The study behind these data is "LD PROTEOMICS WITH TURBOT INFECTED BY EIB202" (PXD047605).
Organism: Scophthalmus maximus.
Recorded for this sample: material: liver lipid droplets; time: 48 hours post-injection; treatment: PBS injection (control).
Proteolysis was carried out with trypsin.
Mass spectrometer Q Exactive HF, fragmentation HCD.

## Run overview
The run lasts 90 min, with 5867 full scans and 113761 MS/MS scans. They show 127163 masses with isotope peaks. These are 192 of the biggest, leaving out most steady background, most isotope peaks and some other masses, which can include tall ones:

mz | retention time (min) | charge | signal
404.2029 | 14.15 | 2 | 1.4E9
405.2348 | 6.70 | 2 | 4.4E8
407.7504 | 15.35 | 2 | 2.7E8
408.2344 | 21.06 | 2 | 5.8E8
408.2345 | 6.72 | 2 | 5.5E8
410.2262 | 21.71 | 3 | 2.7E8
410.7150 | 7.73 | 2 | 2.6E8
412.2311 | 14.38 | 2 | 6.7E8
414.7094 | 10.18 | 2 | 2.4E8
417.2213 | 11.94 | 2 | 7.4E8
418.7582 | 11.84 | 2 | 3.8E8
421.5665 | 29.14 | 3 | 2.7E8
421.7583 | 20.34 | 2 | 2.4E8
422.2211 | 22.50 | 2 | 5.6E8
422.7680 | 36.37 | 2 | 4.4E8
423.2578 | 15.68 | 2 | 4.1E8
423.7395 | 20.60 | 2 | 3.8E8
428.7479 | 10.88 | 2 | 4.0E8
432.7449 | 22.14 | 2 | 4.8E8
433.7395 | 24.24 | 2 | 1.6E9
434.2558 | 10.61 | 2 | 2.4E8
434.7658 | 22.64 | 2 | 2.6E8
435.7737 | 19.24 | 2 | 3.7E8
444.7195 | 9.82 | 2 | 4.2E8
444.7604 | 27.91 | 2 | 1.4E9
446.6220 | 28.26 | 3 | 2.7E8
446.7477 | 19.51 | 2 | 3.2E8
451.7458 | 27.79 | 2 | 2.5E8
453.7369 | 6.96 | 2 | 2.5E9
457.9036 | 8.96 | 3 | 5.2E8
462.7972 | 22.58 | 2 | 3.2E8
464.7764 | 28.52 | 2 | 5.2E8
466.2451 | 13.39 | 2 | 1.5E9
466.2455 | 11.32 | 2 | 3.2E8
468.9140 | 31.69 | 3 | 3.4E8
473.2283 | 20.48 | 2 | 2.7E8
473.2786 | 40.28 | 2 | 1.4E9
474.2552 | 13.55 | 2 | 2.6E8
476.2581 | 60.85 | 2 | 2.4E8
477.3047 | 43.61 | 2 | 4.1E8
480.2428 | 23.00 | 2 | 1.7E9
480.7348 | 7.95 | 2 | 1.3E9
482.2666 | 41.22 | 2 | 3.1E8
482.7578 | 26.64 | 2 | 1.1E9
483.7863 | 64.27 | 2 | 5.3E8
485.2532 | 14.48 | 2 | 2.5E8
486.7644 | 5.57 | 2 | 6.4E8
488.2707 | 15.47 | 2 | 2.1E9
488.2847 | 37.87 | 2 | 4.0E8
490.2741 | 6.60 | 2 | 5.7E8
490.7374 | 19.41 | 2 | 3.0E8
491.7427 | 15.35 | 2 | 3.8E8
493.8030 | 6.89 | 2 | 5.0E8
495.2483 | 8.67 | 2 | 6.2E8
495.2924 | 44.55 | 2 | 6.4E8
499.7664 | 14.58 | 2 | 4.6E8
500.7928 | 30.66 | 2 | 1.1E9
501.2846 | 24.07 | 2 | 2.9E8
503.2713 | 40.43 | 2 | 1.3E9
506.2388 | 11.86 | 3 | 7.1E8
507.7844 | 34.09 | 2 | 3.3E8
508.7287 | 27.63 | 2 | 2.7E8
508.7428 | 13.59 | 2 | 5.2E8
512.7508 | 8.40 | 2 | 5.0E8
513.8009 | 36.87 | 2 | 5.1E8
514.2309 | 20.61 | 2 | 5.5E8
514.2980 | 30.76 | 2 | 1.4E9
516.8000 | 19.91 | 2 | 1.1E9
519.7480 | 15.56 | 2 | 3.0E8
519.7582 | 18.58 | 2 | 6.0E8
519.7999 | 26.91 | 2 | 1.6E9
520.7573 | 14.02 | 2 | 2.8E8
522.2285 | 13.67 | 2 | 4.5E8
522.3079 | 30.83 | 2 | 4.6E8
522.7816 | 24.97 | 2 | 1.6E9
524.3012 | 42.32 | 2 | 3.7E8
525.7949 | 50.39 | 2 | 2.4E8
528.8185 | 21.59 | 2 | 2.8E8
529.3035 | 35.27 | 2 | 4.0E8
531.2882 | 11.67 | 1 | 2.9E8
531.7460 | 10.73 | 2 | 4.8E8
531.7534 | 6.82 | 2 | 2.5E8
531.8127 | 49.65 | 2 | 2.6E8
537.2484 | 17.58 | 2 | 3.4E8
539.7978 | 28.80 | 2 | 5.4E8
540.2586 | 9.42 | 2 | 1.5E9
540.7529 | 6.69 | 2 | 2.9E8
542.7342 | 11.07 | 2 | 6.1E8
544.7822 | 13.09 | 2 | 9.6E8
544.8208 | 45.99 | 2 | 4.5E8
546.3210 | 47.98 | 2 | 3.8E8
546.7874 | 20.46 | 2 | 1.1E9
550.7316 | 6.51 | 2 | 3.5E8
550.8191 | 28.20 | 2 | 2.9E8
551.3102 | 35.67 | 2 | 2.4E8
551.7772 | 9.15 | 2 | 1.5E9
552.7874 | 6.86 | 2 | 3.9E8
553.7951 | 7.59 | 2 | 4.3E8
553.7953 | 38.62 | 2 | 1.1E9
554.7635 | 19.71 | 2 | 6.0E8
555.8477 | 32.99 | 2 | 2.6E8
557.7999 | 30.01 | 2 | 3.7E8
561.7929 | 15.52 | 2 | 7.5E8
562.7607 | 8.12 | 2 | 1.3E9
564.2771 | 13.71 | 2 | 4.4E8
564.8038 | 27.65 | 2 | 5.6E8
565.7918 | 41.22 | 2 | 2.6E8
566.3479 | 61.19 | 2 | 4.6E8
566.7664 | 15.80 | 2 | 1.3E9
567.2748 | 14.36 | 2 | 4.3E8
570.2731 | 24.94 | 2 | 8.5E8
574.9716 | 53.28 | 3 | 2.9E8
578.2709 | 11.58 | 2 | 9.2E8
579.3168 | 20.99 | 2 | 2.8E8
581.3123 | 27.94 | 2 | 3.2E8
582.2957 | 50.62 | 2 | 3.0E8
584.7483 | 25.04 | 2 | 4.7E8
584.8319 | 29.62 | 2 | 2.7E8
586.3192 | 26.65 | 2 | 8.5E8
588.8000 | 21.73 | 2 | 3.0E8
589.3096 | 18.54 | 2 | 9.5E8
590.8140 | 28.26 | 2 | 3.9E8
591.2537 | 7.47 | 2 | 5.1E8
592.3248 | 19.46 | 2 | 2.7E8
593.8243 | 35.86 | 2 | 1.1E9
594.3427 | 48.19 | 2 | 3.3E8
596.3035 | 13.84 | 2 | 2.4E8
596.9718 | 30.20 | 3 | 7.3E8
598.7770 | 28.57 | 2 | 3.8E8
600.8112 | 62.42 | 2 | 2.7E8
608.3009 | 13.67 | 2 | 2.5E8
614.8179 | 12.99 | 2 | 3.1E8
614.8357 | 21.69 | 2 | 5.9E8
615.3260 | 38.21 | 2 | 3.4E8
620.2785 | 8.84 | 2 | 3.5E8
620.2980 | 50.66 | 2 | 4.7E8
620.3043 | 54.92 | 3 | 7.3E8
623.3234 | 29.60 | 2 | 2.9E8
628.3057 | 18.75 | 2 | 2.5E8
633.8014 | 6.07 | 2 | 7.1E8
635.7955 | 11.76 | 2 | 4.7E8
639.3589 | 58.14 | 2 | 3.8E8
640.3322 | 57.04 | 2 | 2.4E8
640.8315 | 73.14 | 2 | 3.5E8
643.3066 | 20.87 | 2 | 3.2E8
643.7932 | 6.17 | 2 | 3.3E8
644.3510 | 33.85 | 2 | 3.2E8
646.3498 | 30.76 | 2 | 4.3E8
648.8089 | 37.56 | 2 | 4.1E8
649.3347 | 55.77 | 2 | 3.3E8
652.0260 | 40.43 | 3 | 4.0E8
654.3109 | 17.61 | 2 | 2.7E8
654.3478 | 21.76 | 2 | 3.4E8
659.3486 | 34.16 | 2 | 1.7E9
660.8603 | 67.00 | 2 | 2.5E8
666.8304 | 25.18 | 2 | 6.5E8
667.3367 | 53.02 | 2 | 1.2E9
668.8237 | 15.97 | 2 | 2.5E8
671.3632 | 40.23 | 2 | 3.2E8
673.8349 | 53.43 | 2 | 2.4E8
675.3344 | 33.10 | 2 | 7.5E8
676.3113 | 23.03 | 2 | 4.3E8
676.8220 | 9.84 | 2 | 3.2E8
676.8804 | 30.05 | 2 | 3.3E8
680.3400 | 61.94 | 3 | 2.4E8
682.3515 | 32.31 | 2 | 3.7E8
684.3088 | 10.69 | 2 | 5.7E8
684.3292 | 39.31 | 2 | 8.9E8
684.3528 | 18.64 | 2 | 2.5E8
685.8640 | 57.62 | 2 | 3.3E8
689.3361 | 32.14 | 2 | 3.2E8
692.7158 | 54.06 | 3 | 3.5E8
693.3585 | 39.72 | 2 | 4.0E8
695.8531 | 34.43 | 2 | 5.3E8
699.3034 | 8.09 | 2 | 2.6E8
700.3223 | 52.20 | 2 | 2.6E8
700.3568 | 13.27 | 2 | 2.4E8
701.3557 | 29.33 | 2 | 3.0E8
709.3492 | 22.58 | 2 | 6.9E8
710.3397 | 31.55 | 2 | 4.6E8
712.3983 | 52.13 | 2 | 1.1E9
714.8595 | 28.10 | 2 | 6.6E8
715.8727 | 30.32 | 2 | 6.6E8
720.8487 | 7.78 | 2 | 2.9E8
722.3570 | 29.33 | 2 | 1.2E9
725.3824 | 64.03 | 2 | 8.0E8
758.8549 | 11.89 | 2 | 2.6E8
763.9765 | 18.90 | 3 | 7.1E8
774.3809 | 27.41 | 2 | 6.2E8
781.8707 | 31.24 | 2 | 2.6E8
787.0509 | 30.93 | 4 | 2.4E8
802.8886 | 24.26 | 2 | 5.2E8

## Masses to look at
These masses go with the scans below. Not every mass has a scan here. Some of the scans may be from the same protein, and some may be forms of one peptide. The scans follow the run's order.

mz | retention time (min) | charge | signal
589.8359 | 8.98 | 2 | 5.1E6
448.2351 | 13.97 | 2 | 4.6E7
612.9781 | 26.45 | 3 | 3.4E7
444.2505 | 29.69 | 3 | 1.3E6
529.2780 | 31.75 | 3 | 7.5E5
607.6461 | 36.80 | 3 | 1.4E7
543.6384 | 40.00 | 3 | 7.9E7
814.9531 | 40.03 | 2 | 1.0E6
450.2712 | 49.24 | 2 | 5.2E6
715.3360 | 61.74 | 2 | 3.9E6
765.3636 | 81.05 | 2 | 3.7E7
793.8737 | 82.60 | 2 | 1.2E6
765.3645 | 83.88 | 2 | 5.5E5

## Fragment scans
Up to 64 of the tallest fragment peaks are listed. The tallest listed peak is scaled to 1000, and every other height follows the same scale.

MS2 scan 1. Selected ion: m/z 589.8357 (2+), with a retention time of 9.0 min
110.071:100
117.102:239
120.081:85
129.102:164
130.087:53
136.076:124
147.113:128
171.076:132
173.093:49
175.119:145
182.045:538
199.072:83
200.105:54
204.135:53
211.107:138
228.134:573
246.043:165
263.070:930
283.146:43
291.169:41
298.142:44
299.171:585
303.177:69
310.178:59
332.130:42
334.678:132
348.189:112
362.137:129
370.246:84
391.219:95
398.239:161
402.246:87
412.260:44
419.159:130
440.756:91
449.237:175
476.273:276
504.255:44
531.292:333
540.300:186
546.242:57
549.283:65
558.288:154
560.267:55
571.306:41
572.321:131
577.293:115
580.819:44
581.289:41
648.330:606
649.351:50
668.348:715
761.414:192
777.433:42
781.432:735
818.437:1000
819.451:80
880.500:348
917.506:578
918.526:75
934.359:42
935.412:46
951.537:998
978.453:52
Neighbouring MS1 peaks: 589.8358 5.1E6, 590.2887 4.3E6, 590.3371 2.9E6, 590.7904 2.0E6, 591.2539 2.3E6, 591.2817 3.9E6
Fragment matches:
y1	175.119
y2	303.177
y3	402.246
y4	531.292
y5	668.348
y5^2+	334.678
y6	781.432
y6^2+	391.219
y7	880.500
y7^2+	440.756
y8	951.537
y8^2+	476.273
y9^2+	540.300
b2	228.134
b3	299.171
b4	398.239
b2-NH3	211.107
a4	370.246
internal-QA	200.105
imm. H	110.071
Match: VQAVIHEVQR, very high
Source protein: Cytochrome P450 2F2-like (LOC118315599, A0A8D3CZF8)

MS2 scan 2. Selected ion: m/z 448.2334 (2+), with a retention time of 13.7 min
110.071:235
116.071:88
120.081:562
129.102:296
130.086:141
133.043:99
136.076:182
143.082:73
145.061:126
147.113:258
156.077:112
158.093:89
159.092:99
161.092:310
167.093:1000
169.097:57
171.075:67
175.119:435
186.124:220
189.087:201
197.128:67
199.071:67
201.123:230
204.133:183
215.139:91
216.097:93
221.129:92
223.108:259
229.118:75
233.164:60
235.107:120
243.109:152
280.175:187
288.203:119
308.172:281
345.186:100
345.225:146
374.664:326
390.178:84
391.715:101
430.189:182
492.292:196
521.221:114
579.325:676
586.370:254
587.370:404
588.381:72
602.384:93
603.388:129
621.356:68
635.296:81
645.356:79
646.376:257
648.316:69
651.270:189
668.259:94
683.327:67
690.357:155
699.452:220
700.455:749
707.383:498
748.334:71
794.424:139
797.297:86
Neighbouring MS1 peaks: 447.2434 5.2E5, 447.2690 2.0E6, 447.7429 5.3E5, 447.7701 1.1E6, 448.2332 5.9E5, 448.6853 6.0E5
Fragment matches:
y1	175.119
y2	288.203
y3	345.225
y4	492.292
y5	579.325
y6	707.383
b2	189.087
y1-NH3	158.093
y6-NH3	690.357
y6-H2O^2+	345.186
b2-H2O	171.075
a2	161.092
imm. F	120.081
Match: TSQSFGLR, very high
Source protein: Cytochrome P450 2F2-like (LOC118315599, A0A8D3CZF8)

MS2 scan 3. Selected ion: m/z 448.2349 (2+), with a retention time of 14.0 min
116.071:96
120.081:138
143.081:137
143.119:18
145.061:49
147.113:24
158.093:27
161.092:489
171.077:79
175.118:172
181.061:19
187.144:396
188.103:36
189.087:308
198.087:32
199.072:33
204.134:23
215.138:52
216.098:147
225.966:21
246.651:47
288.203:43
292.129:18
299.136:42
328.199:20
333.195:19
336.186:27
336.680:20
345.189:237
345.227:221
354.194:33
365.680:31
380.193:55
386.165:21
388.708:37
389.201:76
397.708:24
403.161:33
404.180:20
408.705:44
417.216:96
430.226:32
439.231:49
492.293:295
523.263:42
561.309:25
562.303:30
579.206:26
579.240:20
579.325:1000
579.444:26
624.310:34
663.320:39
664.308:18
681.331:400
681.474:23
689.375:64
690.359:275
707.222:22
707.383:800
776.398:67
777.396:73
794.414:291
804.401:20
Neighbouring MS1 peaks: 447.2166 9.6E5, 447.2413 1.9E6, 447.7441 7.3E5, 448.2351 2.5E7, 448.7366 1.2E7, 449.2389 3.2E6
The same precursor as scan 2 and at about the same time. Recurring here: scan 2's b2, y1, y2, y3, y4, y5 and y6.
Fragment matches:
y1	175.118
y2	288.203
y3	345.227
y4	492.293
y4^2+	246.651
y5	579.325
y6	707.383
y6^2+	354.194
y7	794.414
y7^2+	397.708
b2	189.087
b4	404.180
y1-NH3	158.093
y3-NH3	328.199
y5-H2O	561.309
y5-NH3	562.303
y6-H2O	689.375
y6-NH3	690.359
y6-H2O^2+	345.189
y7-H2O	776.398
y7-NH3	777.396
y7-H2O^2+	388.708
y7-NH3^2+	389.201
b2-H2O	171.077
b3-H2O	299.136
b4-H2O	386.165
a2	161.092
p-H2O^2+	439.231
internal-SQ-CO	188.103
internal-SQ-H2O	198.087
internal-SQ	216.098
internal-SFG	292.129
imm. F	120.081
Match: TSQSFGLR, very high
Source protein: Cytochrome P450 2F2-like (LOC118315599, A0A8D3CZF8)

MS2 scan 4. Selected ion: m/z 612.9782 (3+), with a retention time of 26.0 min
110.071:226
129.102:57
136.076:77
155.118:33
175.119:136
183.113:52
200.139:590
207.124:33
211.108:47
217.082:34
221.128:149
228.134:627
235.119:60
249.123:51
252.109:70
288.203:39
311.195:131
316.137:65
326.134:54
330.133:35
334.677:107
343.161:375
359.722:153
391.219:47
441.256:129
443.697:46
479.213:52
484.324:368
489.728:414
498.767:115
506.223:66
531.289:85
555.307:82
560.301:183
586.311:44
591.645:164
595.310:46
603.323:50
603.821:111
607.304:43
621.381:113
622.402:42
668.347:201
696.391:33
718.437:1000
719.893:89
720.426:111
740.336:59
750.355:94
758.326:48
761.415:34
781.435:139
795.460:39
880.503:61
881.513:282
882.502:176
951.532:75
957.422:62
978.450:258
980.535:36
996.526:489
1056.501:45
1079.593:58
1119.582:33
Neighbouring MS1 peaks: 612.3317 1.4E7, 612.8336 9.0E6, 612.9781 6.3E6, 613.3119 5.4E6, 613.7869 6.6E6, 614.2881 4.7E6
Relative to scan 1, this peptide measures about 658.26 Da heavier. Recurring here: that scan's y1, y4, y5, y5^2+, y6, y6^2+, y7 and y8. Moved by the same mass: scan 1's b3 to 957.422 (b8 here).
Fragment matches:
y1	175.119
y4	531.289
y5	668.347
y5^2+	334.677
y6	781.435
y6^2+	391.219
y7	880.503
y8	951.532
y9	1079.593
y12^2+	719.893
b2	252.109
b5^2+	330.133
b6	758.326
b7^2+	443.697
b8	957.422
b8^2+	479.213
p-CH4SO^3+	591.645
p-NH3^3+	607.304
imm. H	110.071
imm. Y	136.076
Match: HNM[Oxidation]PYVQAVIHEVQR, very high
Source protein: Cytochrome P450 2F2-like (LOC118315599, A0A8D3CZF8)
Likely co-fragmented peptide: NLDYPHPVLR (2+, m/z 612.33): b2 228.134, y2 288.203, b3 343.161, y4 484.324, b4 506.223, y5 621.381, y6 718.437, b6 740.336, y8 996.526

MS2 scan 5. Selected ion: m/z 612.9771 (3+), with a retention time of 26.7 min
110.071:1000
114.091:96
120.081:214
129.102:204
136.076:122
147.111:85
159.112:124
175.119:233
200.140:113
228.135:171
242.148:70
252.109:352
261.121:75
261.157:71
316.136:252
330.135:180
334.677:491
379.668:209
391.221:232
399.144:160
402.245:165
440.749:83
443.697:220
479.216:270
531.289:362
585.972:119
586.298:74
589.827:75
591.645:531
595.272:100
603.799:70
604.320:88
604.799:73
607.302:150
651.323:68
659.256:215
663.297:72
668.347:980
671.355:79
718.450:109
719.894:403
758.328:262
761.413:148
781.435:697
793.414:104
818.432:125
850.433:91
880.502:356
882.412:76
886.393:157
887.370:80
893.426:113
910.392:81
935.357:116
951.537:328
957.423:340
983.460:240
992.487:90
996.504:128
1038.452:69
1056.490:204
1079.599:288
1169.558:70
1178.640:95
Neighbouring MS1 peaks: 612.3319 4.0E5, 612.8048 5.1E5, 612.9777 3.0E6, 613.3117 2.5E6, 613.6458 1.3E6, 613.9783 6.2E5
Same precursor as scan 4. Shared peaks include scan 4's y5, y5^2+, y6, y6^2+, y7, y8, y9 and y12^2+.
Fragment matches:
y1	175.119
y3	402.245
y4	531.289
y5	668.347
y5^2+	334.677
y6	781.435
y6^2+	391.221
y7	880.502
y7^2+	440.749
y8	951.537
y9	1079.599
y12^2+	719.894
y13^2+	793.414
y14^2+	850.433
b2	252.109
b3	399.144
b5	659.256
b5^2+	330.135
b6	758.328
b6^2+	379.668
b7	886.393
b7^2+	443.697
b8	957.423
b8^2+	479.216
b9	1056.490
y5-NH3	651.323
y13-CH4SO^2+	761.413
y14-CH4SO^2+	818.432
b8-CH4SO	893.426
p-CH4SO^3+	591.645
p-NH3^3+	607.302
internal-VQ-CO	200.140
internal-VQ	228.135
internal-PY	261.121
imm. H	110.071
imm. Y	136.076
Match: HNM[Oxidation]PYVQAVIHEVQR, very high
Source protein: Cytochrome P450 2F2-like (LOC118315599, A0A8D3CZF8)

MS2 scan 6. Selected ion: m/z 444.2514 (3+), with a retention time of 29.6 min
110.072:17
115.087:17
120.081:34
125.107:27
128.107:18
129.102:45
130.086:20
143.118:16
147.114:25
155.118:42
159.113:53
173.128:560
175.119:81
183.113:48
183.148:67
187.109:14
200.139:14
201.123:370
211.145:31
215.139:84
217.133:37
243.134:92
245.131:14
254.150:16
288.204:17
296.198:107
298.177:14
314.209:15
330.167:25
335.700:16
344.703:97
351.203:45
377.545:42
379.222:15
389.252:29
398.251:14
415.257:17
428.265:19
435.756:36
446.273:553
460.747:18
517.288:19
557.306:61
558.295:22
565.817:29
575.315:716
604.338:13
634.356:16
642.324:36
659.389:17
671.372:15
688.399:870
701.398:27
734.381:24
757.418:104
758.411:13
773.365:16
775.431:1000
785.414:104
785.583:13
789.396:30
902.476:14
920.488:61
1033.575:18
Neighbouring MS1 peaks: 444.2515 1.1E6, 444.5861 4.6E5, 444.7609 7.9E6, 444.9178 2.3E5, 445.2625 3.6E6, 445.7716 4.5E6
Fragment matches:
y1	147.114
y6	734.381
y8	920.488
y8^2+	460.747
y9	1033.575
y9^2+	517.288
y10^2+	565.817
y10^3+	377.545
b2	201.123
b3	298.177
y1-H2O	129.102
y1-NH3	130.086
y8-H2O	902.476
y10-NH3^2+	557.306
b2-H2O	183.113
a2	173.128
imm. H	110.072
imm. F	120.081
Match: TVPLSVFHTTTK, moderate
Source protein: Cytochrome P450 2F2-like (LOC118315599, A0A8D3CZF8), if the peptide is right

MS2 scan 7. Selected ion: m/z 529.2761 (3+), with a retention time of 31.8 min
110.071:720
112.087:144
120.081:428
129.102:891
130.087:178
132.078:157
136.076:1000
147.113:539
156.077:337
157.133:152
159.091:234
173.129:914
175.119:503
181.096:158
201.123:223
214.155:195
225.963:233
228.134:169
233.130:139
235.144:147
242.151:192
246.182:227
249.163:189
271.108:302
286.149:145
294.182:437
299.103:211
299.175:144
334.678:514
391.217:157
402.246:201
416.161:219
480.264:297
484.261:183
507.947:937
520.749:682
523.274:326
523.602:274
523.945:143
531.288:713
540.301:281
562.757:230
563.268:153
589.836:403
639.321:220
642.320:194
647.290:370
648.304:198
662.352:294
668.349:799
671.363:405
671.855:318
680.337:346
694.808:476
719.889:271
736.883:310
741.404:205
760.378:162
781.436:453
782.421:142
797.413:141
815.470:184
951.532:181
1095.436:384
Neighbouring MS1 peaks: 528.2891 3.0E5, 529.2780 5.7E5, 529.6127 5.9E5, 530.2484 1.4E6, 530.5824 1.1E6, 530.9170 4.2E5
Relative to scan 5, the neutral mass is about 251.10 Da lighter. Recurring here: that scan's y3, y4, y5, y5^2+, y6, y6^2+, y8 and y12^2+.
Fragment matches:
y1	175.119
y3	402.246
y4	531.288
y5	668.349
y5^2+	334.678
y6	781.436
y6^2+	391.217
y8	951.532
y9^2+	540.301
y10^2+	589.836
y11^2+	671.363
y12^2+	719.889
y12^3+	480.264
b11^2+	642.320
y2-NH3	286.149
y11-H2O^2+	662.352
b2-CH4SO	181.096
p-CH4SO^3+	507.947
p-H2O^3+	523.274
p-NH3^3+	523.602
imm. H	110.071
imm. R-NH3	112.087
imm. Y	136.076
Match: M[Oxidation]PYVQAVIHEVQR, very high
Source protein: Cytochrome P450 2F2-like (LOC118315599, A0A8D3CZF8)

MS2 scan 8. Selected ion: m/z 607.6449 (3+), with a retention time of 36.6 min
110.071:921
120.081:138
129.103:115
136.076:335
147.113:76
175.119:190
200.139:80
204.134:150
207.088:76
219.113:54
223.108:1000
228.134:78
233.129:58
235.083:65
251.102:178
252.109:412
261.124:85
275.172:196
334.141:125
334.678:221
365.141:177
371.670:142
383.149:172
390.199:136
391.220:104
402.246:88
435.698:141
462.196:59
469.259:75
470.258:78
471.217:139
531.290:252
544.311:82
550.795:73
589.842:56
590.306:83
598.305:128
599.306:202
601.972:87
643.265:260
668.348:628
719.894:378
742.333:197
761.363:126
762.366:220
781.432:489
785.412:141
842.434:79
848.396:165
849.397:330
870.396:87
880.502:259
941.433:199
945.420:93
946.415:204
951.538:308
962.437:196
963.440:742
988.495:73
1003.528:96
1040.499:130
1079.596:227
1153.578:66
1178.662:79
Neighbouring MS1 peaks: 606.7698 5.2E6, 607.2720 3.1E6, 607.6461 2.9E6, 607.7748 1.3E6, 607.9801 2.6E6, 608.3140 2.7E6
Compared with scan 5, the neutral mass is about 16.00 Da lighter. Recurring here: that scan's y5, y5^2+, y6, y6^2+, y7, y8, y9 and y12^2+. Moved by the same mass, divided by the ion's charge: scan 5's b3 to 383.149, b5 to 643.265, b6 to 742.333, b6^2+ to 371.670, b7 to 870.396.
Fragment matches:
y1	175.119
y3	402.246
y4	531.290
y5	668.348
y5^2+	334.678
y6	781.432
y6^2+	391.220
y7	880.502
y8	951.538
y9	1079.596
y10	1178.662
y10^2+	589.842
y12^2+	719.894
y13^2+	785.412
y14^2+	842.434
b2	252.109
b3	383.149
b5	643.265
b6	742.333
b6^2+	371.670
b7	870.396
b7^2+	435.698
b8	941.433
b8^2+	471.217
b9	1040.499
b10	1153.578
b2-NH3	235.083
b3-H2O	365.141
b4-H2O	462.196
p-NH3^3+	601.972
internal-VQ-CO	200.139
internal-VQ	228.134
internal-PY-CO	233.129
internal-PY	261.124
imm. H	110.071
imm. Y	136.076
Match: HNMPYVQAVIHEVQR, very high
Source protein: Cytochrome P450 2F2-like (LOC118315599, A0A8D3CZF8)
Likely co-fragmented peptide: SYNSYEFFR (2+, m/z 606.77): b2 251.102, y3 469.259, y5 761.363, y6 848.396, y7 962.437

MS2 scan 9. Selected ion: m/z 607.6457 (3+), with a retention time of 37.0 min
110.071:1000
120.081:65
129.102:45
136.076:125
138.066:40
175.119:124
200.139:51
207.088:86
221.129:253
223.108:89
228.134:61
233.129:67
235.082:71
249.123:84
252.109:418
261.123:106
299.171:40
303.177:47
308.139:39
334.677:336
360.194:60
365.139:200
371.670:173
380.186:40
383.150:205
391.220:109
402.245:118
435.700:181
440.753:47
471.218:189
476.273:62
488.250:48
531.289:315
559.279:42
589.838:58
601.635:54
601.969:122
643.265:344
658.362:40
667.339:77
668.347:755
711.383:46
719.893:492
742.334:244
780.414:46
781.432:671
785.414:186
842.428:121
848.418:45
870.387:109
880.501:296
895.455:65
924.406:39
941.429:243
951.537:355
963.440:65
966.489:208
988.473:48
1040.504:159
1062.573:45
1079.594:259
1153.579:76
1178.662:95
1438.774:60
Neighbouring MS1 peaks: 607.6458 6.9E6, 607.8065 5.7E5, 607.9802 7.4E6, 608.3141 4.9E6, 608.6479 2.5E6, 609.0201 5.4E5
The same precursor as scan 8 and at about the same time. Recurring here: scan 8's y7, y8, y9, y10, y10^2+, y12^2+, y13^2+ and y14^2+.
Fragment matches:
y1	175.119
y2	303.177
y3	402.245
y4	531.289
y5	668.347
y5^2+	334.677
y6	781.432
y6^2+	391.220
y7	880.501
y7^2+	440.753
y8	951.537
y8^2+	476.273
y9	1079.594
y10	1178.662
y10^2+	589.838
y12	1438.774
y12^2+	719.893
y13^2+	785.414
y14^2+	842.428
b2	252.109
b3	383.150
b5	643.265
b6	742.334
b6^2+	371.670
b7	870.387
b7^2+	435.700
b8	941.429
b8^2+	471.218
b9	1040.504
b10	1153.579
y9-NH3	1062.573
y12-NH3^2+	711.383
b2-NH3	235.082
b3-H2O	365.139
b8-NH3	924.406
p-NH3^3+	601.969
internal-VQ-CO	200.139
internal-VQ	228.134
internal-PY-CO	233.129
internal-PY	261.123
internal-VQA	299.171
internal-PYV	360.194
internal-PYVQ	488.250
imm. H	110.071
imm. Y	136.076
Match: HNMPYVQAVIHEVQR, very high
Source protein: Cytochrome P450 2F2-like (LOC118315599, A0A8D3CZF8)

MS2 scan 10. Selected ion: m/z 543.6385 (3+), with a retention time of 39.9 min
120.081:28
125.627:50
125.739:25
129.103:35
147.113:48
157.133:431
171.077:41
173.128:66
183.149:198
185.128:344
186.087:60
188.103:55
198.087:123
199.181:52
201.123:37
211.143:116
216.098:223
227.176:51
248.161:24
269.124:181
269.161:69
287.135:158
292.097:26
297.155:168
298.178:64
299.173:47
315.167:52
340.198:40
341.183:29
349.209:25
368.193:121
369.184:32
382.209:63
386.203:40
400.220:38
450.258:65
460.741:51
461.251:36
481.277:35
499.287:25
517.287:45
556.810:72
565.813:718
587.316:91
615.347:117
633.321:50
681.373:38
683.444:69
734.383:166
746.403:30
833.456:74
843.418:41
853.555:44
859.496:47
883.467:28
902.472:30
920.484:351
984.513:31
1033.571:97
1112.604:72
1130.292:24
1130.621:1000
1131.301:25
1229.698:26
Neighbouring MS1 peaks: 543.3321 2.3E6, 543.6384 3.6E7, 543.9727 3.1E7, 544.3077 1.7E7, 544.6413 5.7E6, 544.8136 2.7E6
Fragment matches:
y1	147.113
y2	248.161
y3	349.209
y4	450.258
y5	587.316
y6	734.383
y7	833.456
y8	920.484
y8^2+	460.741
y9	1033.571
y9^2+	517.287
y10	1130.621
y10^2+	565.813
y11	1229.698
y11^2+	615.347
b2	185.128
b3	299.173
b4	400.220
b5	499.287
y1-H2O	129.103
y8-H2O	902.472
y10-H2O	1112.604
y10-H2O^2+	556.810
b4-H2O	382.209
b5-H2O	481.277
a2	157.133
internal-TV-CO	173.128
internal-PL-CO	183.149
internal-AN	186.087
internal-NT-CO	188.103
internal-NT-H2O	198.087
internal-TV	201.123
internal-PL	211.143
internal-NT	216.098
internal-ANT-H2O	269.124
internal-ANT	287.135
internal-NTV-H2O	297.155
internal-TVP	298.178
internal-NTV	315.167
internal-ANTV	386.203
internal-PLSVFH	681.373
imm. F	120.081
Match: IANTVPLSVFHTTTK, very high
Source protein: Cytochrome P450 2F2-like (LOC118315599, A0A8D3CZF8)

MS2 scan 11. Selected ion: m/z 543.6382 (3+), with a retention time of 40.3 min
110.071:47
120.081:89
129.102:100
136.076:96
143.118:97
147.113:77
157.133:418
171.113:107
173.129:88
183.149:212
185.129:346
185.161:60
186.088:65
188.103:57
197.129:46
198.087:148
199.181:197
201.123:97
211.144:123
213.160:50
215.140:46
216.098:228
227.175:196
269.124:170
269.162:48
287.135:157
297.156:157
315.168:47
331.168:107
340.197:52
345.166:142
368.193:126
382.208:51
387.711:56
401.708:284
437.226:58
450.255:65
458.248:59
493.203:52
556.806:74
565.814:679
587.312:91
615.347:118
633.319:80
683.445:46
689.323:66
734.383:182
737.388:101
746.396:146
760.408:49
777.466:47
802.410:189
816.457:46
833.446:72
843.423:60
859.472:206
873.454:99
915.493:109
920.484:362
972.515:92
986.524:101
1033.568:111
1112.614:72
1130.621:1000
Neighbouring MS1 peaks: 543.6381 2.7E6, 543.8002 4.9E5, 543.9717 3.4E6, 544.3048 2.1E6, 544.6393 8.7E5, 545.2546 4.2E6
Same precursor as scan 10 and at about the same time. Shared peaks include scan 10's y5, y6, y7, y8, y9, y10, y10^2+ and y11^2+.
Fragment matches:
y1	147.113
y4	450.255
y5	587.312
y6	734.383
y7	833.446
y8	920.484
y9	1033.568
y10	1130.621
y10^2+	565.814
y11^2+	615.347
b2	185.129
y1-H2O	129.102
y10-H2O	1112.614
y10-H2O^2+	556.806
b4-H2O	382.208
a2	157.133
internal-TV-CO	173.129
internal-PL-CO	183.149
internal-AN	186.088
internal-NT-CO	188.103
internal-VP	197.129
internal-NT-H2O	198.087
internal-TV	201.123
internal-PL	211.144
internal-NT	216.098
internal-ANT-H2O	269.124
internal-ANT	287.135
internal-NTV-H2O	297.156
internal-NTV	315.168
imm. H	110.071
imm. F	120.081
Match: IANTVPLSVFHTTTK, very high
Source protein: Cytochrome P450 2F2-like (LOC118315599, A0A8D3CZF8)

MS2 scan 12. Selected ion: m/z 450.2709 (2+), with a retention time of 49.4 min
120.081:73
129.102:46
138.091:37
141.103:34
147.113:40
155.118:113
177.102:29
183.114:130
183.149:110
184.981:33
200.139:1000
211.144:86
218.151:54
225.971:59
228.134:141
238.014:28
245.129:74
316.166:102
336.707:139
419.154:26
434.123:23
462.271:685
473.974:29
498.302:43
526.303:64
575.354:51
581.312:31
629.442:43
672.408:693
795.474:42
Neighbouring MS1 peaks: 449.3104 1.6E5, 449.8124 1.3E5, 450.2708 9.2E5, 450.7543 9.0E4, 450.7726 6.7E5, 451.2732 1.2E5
Fragment matches:
y1	147.113
y2	218.151
y4	462.271
y5	575.354
y6	672.408
y6^2+	336.707
b2	228.134
y1-H2O	129.102
a2	200.139
internal-LP-CO	183.149
internal-LP	211.144
internal-PF	245.129
internal-PFA	316.166
internal-PLPFA	526.303
imm. F	120.081
Match: NLPLPFAK, high
Source protein: Cytochrome P450 2F2-like (LOC118315599, A0A8D3CZF8)

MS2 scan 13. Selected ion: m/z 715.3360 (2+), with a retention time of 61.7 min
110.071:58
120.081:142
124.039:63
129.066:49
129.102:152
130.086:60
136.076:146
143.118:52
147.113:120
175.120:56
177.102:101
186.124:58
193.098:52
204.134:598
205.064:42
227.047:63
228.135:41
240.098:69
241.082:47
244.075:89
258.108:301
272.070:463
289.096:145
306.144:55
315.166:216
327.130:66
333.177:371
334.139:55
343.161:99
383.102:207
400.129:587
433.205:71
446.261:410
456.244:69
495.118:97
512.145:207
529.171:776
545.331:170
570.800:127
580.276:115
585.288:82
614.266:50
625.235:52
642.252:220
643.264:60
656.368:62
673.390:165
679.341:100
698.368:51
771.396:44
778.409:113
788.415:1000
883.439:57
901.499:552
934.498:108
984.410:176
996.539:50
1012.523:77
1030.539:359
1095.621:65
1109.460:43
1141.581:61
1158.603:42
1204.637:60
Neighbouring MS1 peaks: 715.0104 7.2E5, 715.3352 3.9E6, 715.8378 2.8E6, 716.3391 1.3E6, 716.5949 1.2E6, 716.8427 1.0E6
Fragment matches:
y1	147.113
y2	204.134
y3	333.177
y4	446.261
y5	545.331
y6	673.390
y7	788.415
y8	901.499
y9	1030.539
y10	1158.603
b2	272.070
b3	400.129
b4	529.171
b5	642.252
b8	984.410
y1-H2O	129.102
y1-NH3	130.086
y2-H2O	186.124
y3-H2O	315.166
y9-H2O	1012.523
y10-NH3	1141.581
y10-H2O^2+	570.800
b3-NH3	383.102
b4-NH3	512.145
b5-NH3	625.235
a2	244.075
internal-QV	228.135
internal-Q[Ammonia-loss]Q	240.098
internal-QE	258.108
internal-DQV	343.161
internal-IDQV	456.244
Match: C[Carbamidomethyl]Q[Ammonia-loss]QEIDQVLEGK, low; or C[Carbamidomethyl]QQ[Ammonia-loss]EIDQVLEGK, very low
Source protein: Cytochrome P450 2F2-like (LOC118315599, A0A8D3CZF8), if the peptide is right

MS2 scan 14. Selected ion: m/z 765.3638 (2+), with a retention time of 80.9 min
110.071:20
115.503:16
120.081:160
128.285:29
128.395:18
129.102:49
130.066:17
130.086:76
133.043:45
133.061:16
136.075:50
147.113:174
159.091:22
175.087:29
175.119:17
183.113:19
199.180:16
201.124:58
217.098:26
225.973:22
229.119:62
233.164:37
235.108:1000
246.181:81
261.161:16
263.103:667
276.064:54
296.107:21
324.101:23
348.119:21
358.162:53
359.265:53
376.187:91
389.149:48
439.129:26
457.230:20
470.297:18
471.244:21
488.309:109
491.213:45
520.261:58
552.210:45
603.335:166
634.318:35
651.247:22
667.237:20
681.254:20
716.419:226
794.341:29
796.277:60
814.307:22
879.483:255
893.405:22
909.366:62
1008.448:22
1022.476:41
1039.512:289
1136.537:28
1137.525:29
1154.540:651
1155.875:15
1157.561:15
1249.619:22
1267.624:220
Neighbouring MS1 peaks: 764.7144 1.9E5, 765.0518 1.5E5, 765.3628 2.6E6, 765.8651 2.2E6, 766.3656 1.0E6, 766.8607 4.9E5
Fragment matches:
y1	147.113
y2	246.181
y3	359.265
y4	488.309
y5	603.335
y6	716.419
y7	879.483
y8	1039.512
y8^2+	520.261
y9	1154.540
y10	1267.624
y10^2+	634.318
b2	263.103
b3	376.187
b4	491.213
b5	651.247
b6	814.307
y1-H2O	129.102
y1-NH3	130.086
y4-H2O	470.297
y9-H2O	1136.537
y10-H2O	1249.619
a2	235.108
internal-LD-CO	201.124
internal-LD	229.119
internal-FL-CO	233.164
internal-FL	261.161
internal-DC[Carbamidomethyl]	276.064
internal-C[Carbamidomethyl]Y-CO	296.107
internal-C[Carbamidomethyl]Y	324.101
internal-LDE	358.162
internal-LDC[Carbamidomethyl]	389.149
internal-DC[Carbamidomethyl]Y	439.129
internal-DELV	457.230
internal-LDEL	471.244
internal-LDC[Carbamidomethyl]Y	552.210
imm. F	120.081
imm. C(cam)	133.043
imm. Y	136.075
Match: DFLDC[Carbamidomethyl]YLDELVK, very high
Source protein: Cytochrome P450 2F2-like (LOC118315599, A0A8D3CZF8)

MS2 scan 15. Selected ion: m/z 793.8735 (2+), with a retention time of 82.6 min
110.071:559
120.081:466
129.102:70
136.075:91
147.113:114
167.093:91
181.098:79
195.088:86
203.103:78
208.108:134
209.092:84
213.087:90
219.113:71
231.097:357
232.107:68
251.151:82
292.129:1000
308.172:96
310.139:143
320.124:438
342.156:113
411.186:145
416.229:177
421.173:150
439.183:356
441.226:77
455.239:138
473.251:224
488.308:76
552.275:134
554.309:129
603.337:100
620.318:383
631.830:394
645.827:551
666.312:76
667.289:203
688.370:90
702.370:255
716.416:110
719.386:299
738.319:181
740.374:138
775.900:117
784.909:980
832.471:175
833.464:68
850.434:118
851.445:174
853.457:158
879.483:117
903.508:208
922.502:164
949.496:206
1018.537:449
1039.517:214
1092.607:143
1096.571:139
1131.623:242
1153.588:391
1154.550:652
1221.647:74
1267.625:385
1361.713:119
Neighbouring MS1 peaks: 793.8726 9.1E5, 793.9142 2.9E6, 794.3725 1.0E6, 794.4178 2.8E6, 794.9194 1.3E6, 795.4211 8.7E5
Fragment matches:
y1	147.113
y4	488.308
y5	603.337
y6	716.416
y7	879.483
y8	1039.517
y9	1154.550
y10	1267.625
b2	320.124
y1-H2O	129.102
a2	292.129
imm. F	120.081
imm. Y	136.075
Match: [Carbamidomethyl]-DFLDC[Carbamidomethyl]YLDELVK, low; or D[Carbamidomethyl]FLDC[Carbamidomethyl]YLDELVK, very low
Source protein: Cytochrome P450 2F2-like (LOC118315599, A0A8D3CZF8), if the peptide is right

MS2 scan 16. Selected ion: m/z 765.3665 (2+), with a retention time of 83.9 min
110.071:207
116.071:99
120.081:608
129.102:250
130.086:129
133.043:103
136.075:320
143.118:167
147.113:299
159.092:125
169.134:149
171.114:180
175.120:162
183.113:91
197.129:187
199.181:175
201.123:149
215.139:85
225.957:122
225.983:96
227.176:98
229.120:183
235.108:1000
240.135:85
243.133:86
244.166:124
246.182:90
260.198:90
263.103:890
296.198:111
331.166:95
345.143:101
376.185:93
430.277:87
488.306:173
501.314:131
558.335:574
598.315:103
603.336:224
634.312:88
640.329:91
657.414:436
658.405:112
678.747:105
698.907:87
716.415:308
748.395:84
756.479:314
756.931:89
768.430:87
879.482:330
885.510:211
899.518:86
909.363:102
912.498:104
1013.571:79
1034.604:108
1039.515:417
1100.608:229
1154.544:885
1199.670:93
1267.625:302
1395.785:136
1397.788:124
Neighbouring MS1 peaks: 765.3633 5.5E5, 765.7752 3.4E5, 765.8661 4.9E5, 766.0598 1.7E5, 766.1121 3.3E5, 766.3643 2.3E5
Same precursor as scan 14, but 3 min later. The peaks in common include scan 14's y4, y5, y6, y7, y8, y9, y10 and y10^2+.
Fragment matches:
y1	147.113
y2	246.182
y4	488.306
y5	603.336
y6	716.415
y7	879.482
y8	1039.515
y9	1154.544
y10	1267.625
y10^2+	634.312
b2	263.103
b3	376.185
y1-H2O	129.102
y1-NH3	130.086
a2	235.108
internal-LD-CO	201.123
internal-EL-CO	215.139
internal-LD	229.120
internal-EL	243.133
imm. F	120.081
imm. C(cam)	133.043
imm. Y	136.075
Match: DFLDC[Carbamidomethyl]YLDELVK, very high
Source protein: Cytochrome P450 2F2-like (LOC118315599, A0A8D3CZF8)
Likely co-fragmented peptide: AVSALSSLGLPVVSQEVVGALAAR (3+, m/z 765.44): b2 171.114, y1 175.120, y4 430.277, y5 501.314, y6 558.335, y9 885.510, b10 899.518, y10 1013.571, y11 1100.608, y12 1199.670

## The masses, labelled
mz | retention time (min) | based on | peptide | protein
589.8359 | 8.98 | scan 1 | VQAVIHEVQR | Cytochrome P450 2F2-like (A0A8D3CZF8)
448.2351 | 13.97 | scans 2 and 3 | TSQSFGLR | Cytochrome P450 2F2-like (A0A8D3CZF8)
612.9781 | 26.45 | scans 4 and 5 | HNM[Oxidation]PYVQAVIHEVQR | Cytochrome P450 2F2-like (A0A8D3CZF8)
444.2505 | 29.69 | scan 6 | TVPLSVFHTTTK (uncertain) | Cytochrome P450 2F2-like (A0A8D3CZF8), if the peptide is right
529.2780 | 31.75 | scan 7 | M[Oxidation]PYVQAVIHEVQR | Cytochrome P450 2F2-like (A0A8D3CZF8)
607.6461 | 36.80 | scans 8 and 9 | HNMPYVQAVIHEVQR | Cytochrome P450 2F2-like (A0A8D3CZF8)
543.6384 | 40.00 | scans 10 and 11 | IANTVPLSVFHTTTK | Cytochrome P450 2F2-like (A0A8D3CZF8)
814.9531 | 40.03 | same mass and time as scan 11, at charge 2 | IANTVPLSVFHTTTK | Cytochrome P450 2F2-like (A0A8D3CZF8)
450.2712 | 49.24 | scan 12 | NLPLPFAK | Cytochrome P450 2F2-like (A0A8D3CZF8)
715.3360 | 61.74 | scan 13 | C[Carbamidomethyl]Q[Ammonia-loss]QEIDQVLEGK (only a guess) | Cytochrome P450 2F2-like (A0A8D3CZF8), if the peptide is right
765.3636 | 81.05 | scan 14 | DFLDC[Carbamidomethyl]YLDELVK | Cytochrome P450 2F2-like (A0A8D3CZF8)
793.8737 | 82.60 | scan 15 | [Carbamidomethyl]-DFLDC[Carbamidomethyl]YLDELVK (only a guess) | Cytochrome P450 2F2-like (A0A8D3CZF8), if the peptide is right
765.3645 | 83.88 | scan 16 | DFLDC[Carbamidomethyl]YLDELVK | Cytochrome P450 2F2-like (A0A8D3CZF8)

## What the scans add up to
- Scans 1, 2, 3, 4, 5, 7, 8, 9, 10, 11, 12, 14 and 16: 7 peptides of Cytochrome P450 2F2-like (LOC118315599, A0A8D3CZF8). These scans cover residues 276-283, 290-297, 313-324 and 393-422 of its 541 residues. Scans 6, 13 and 15 may belong here too.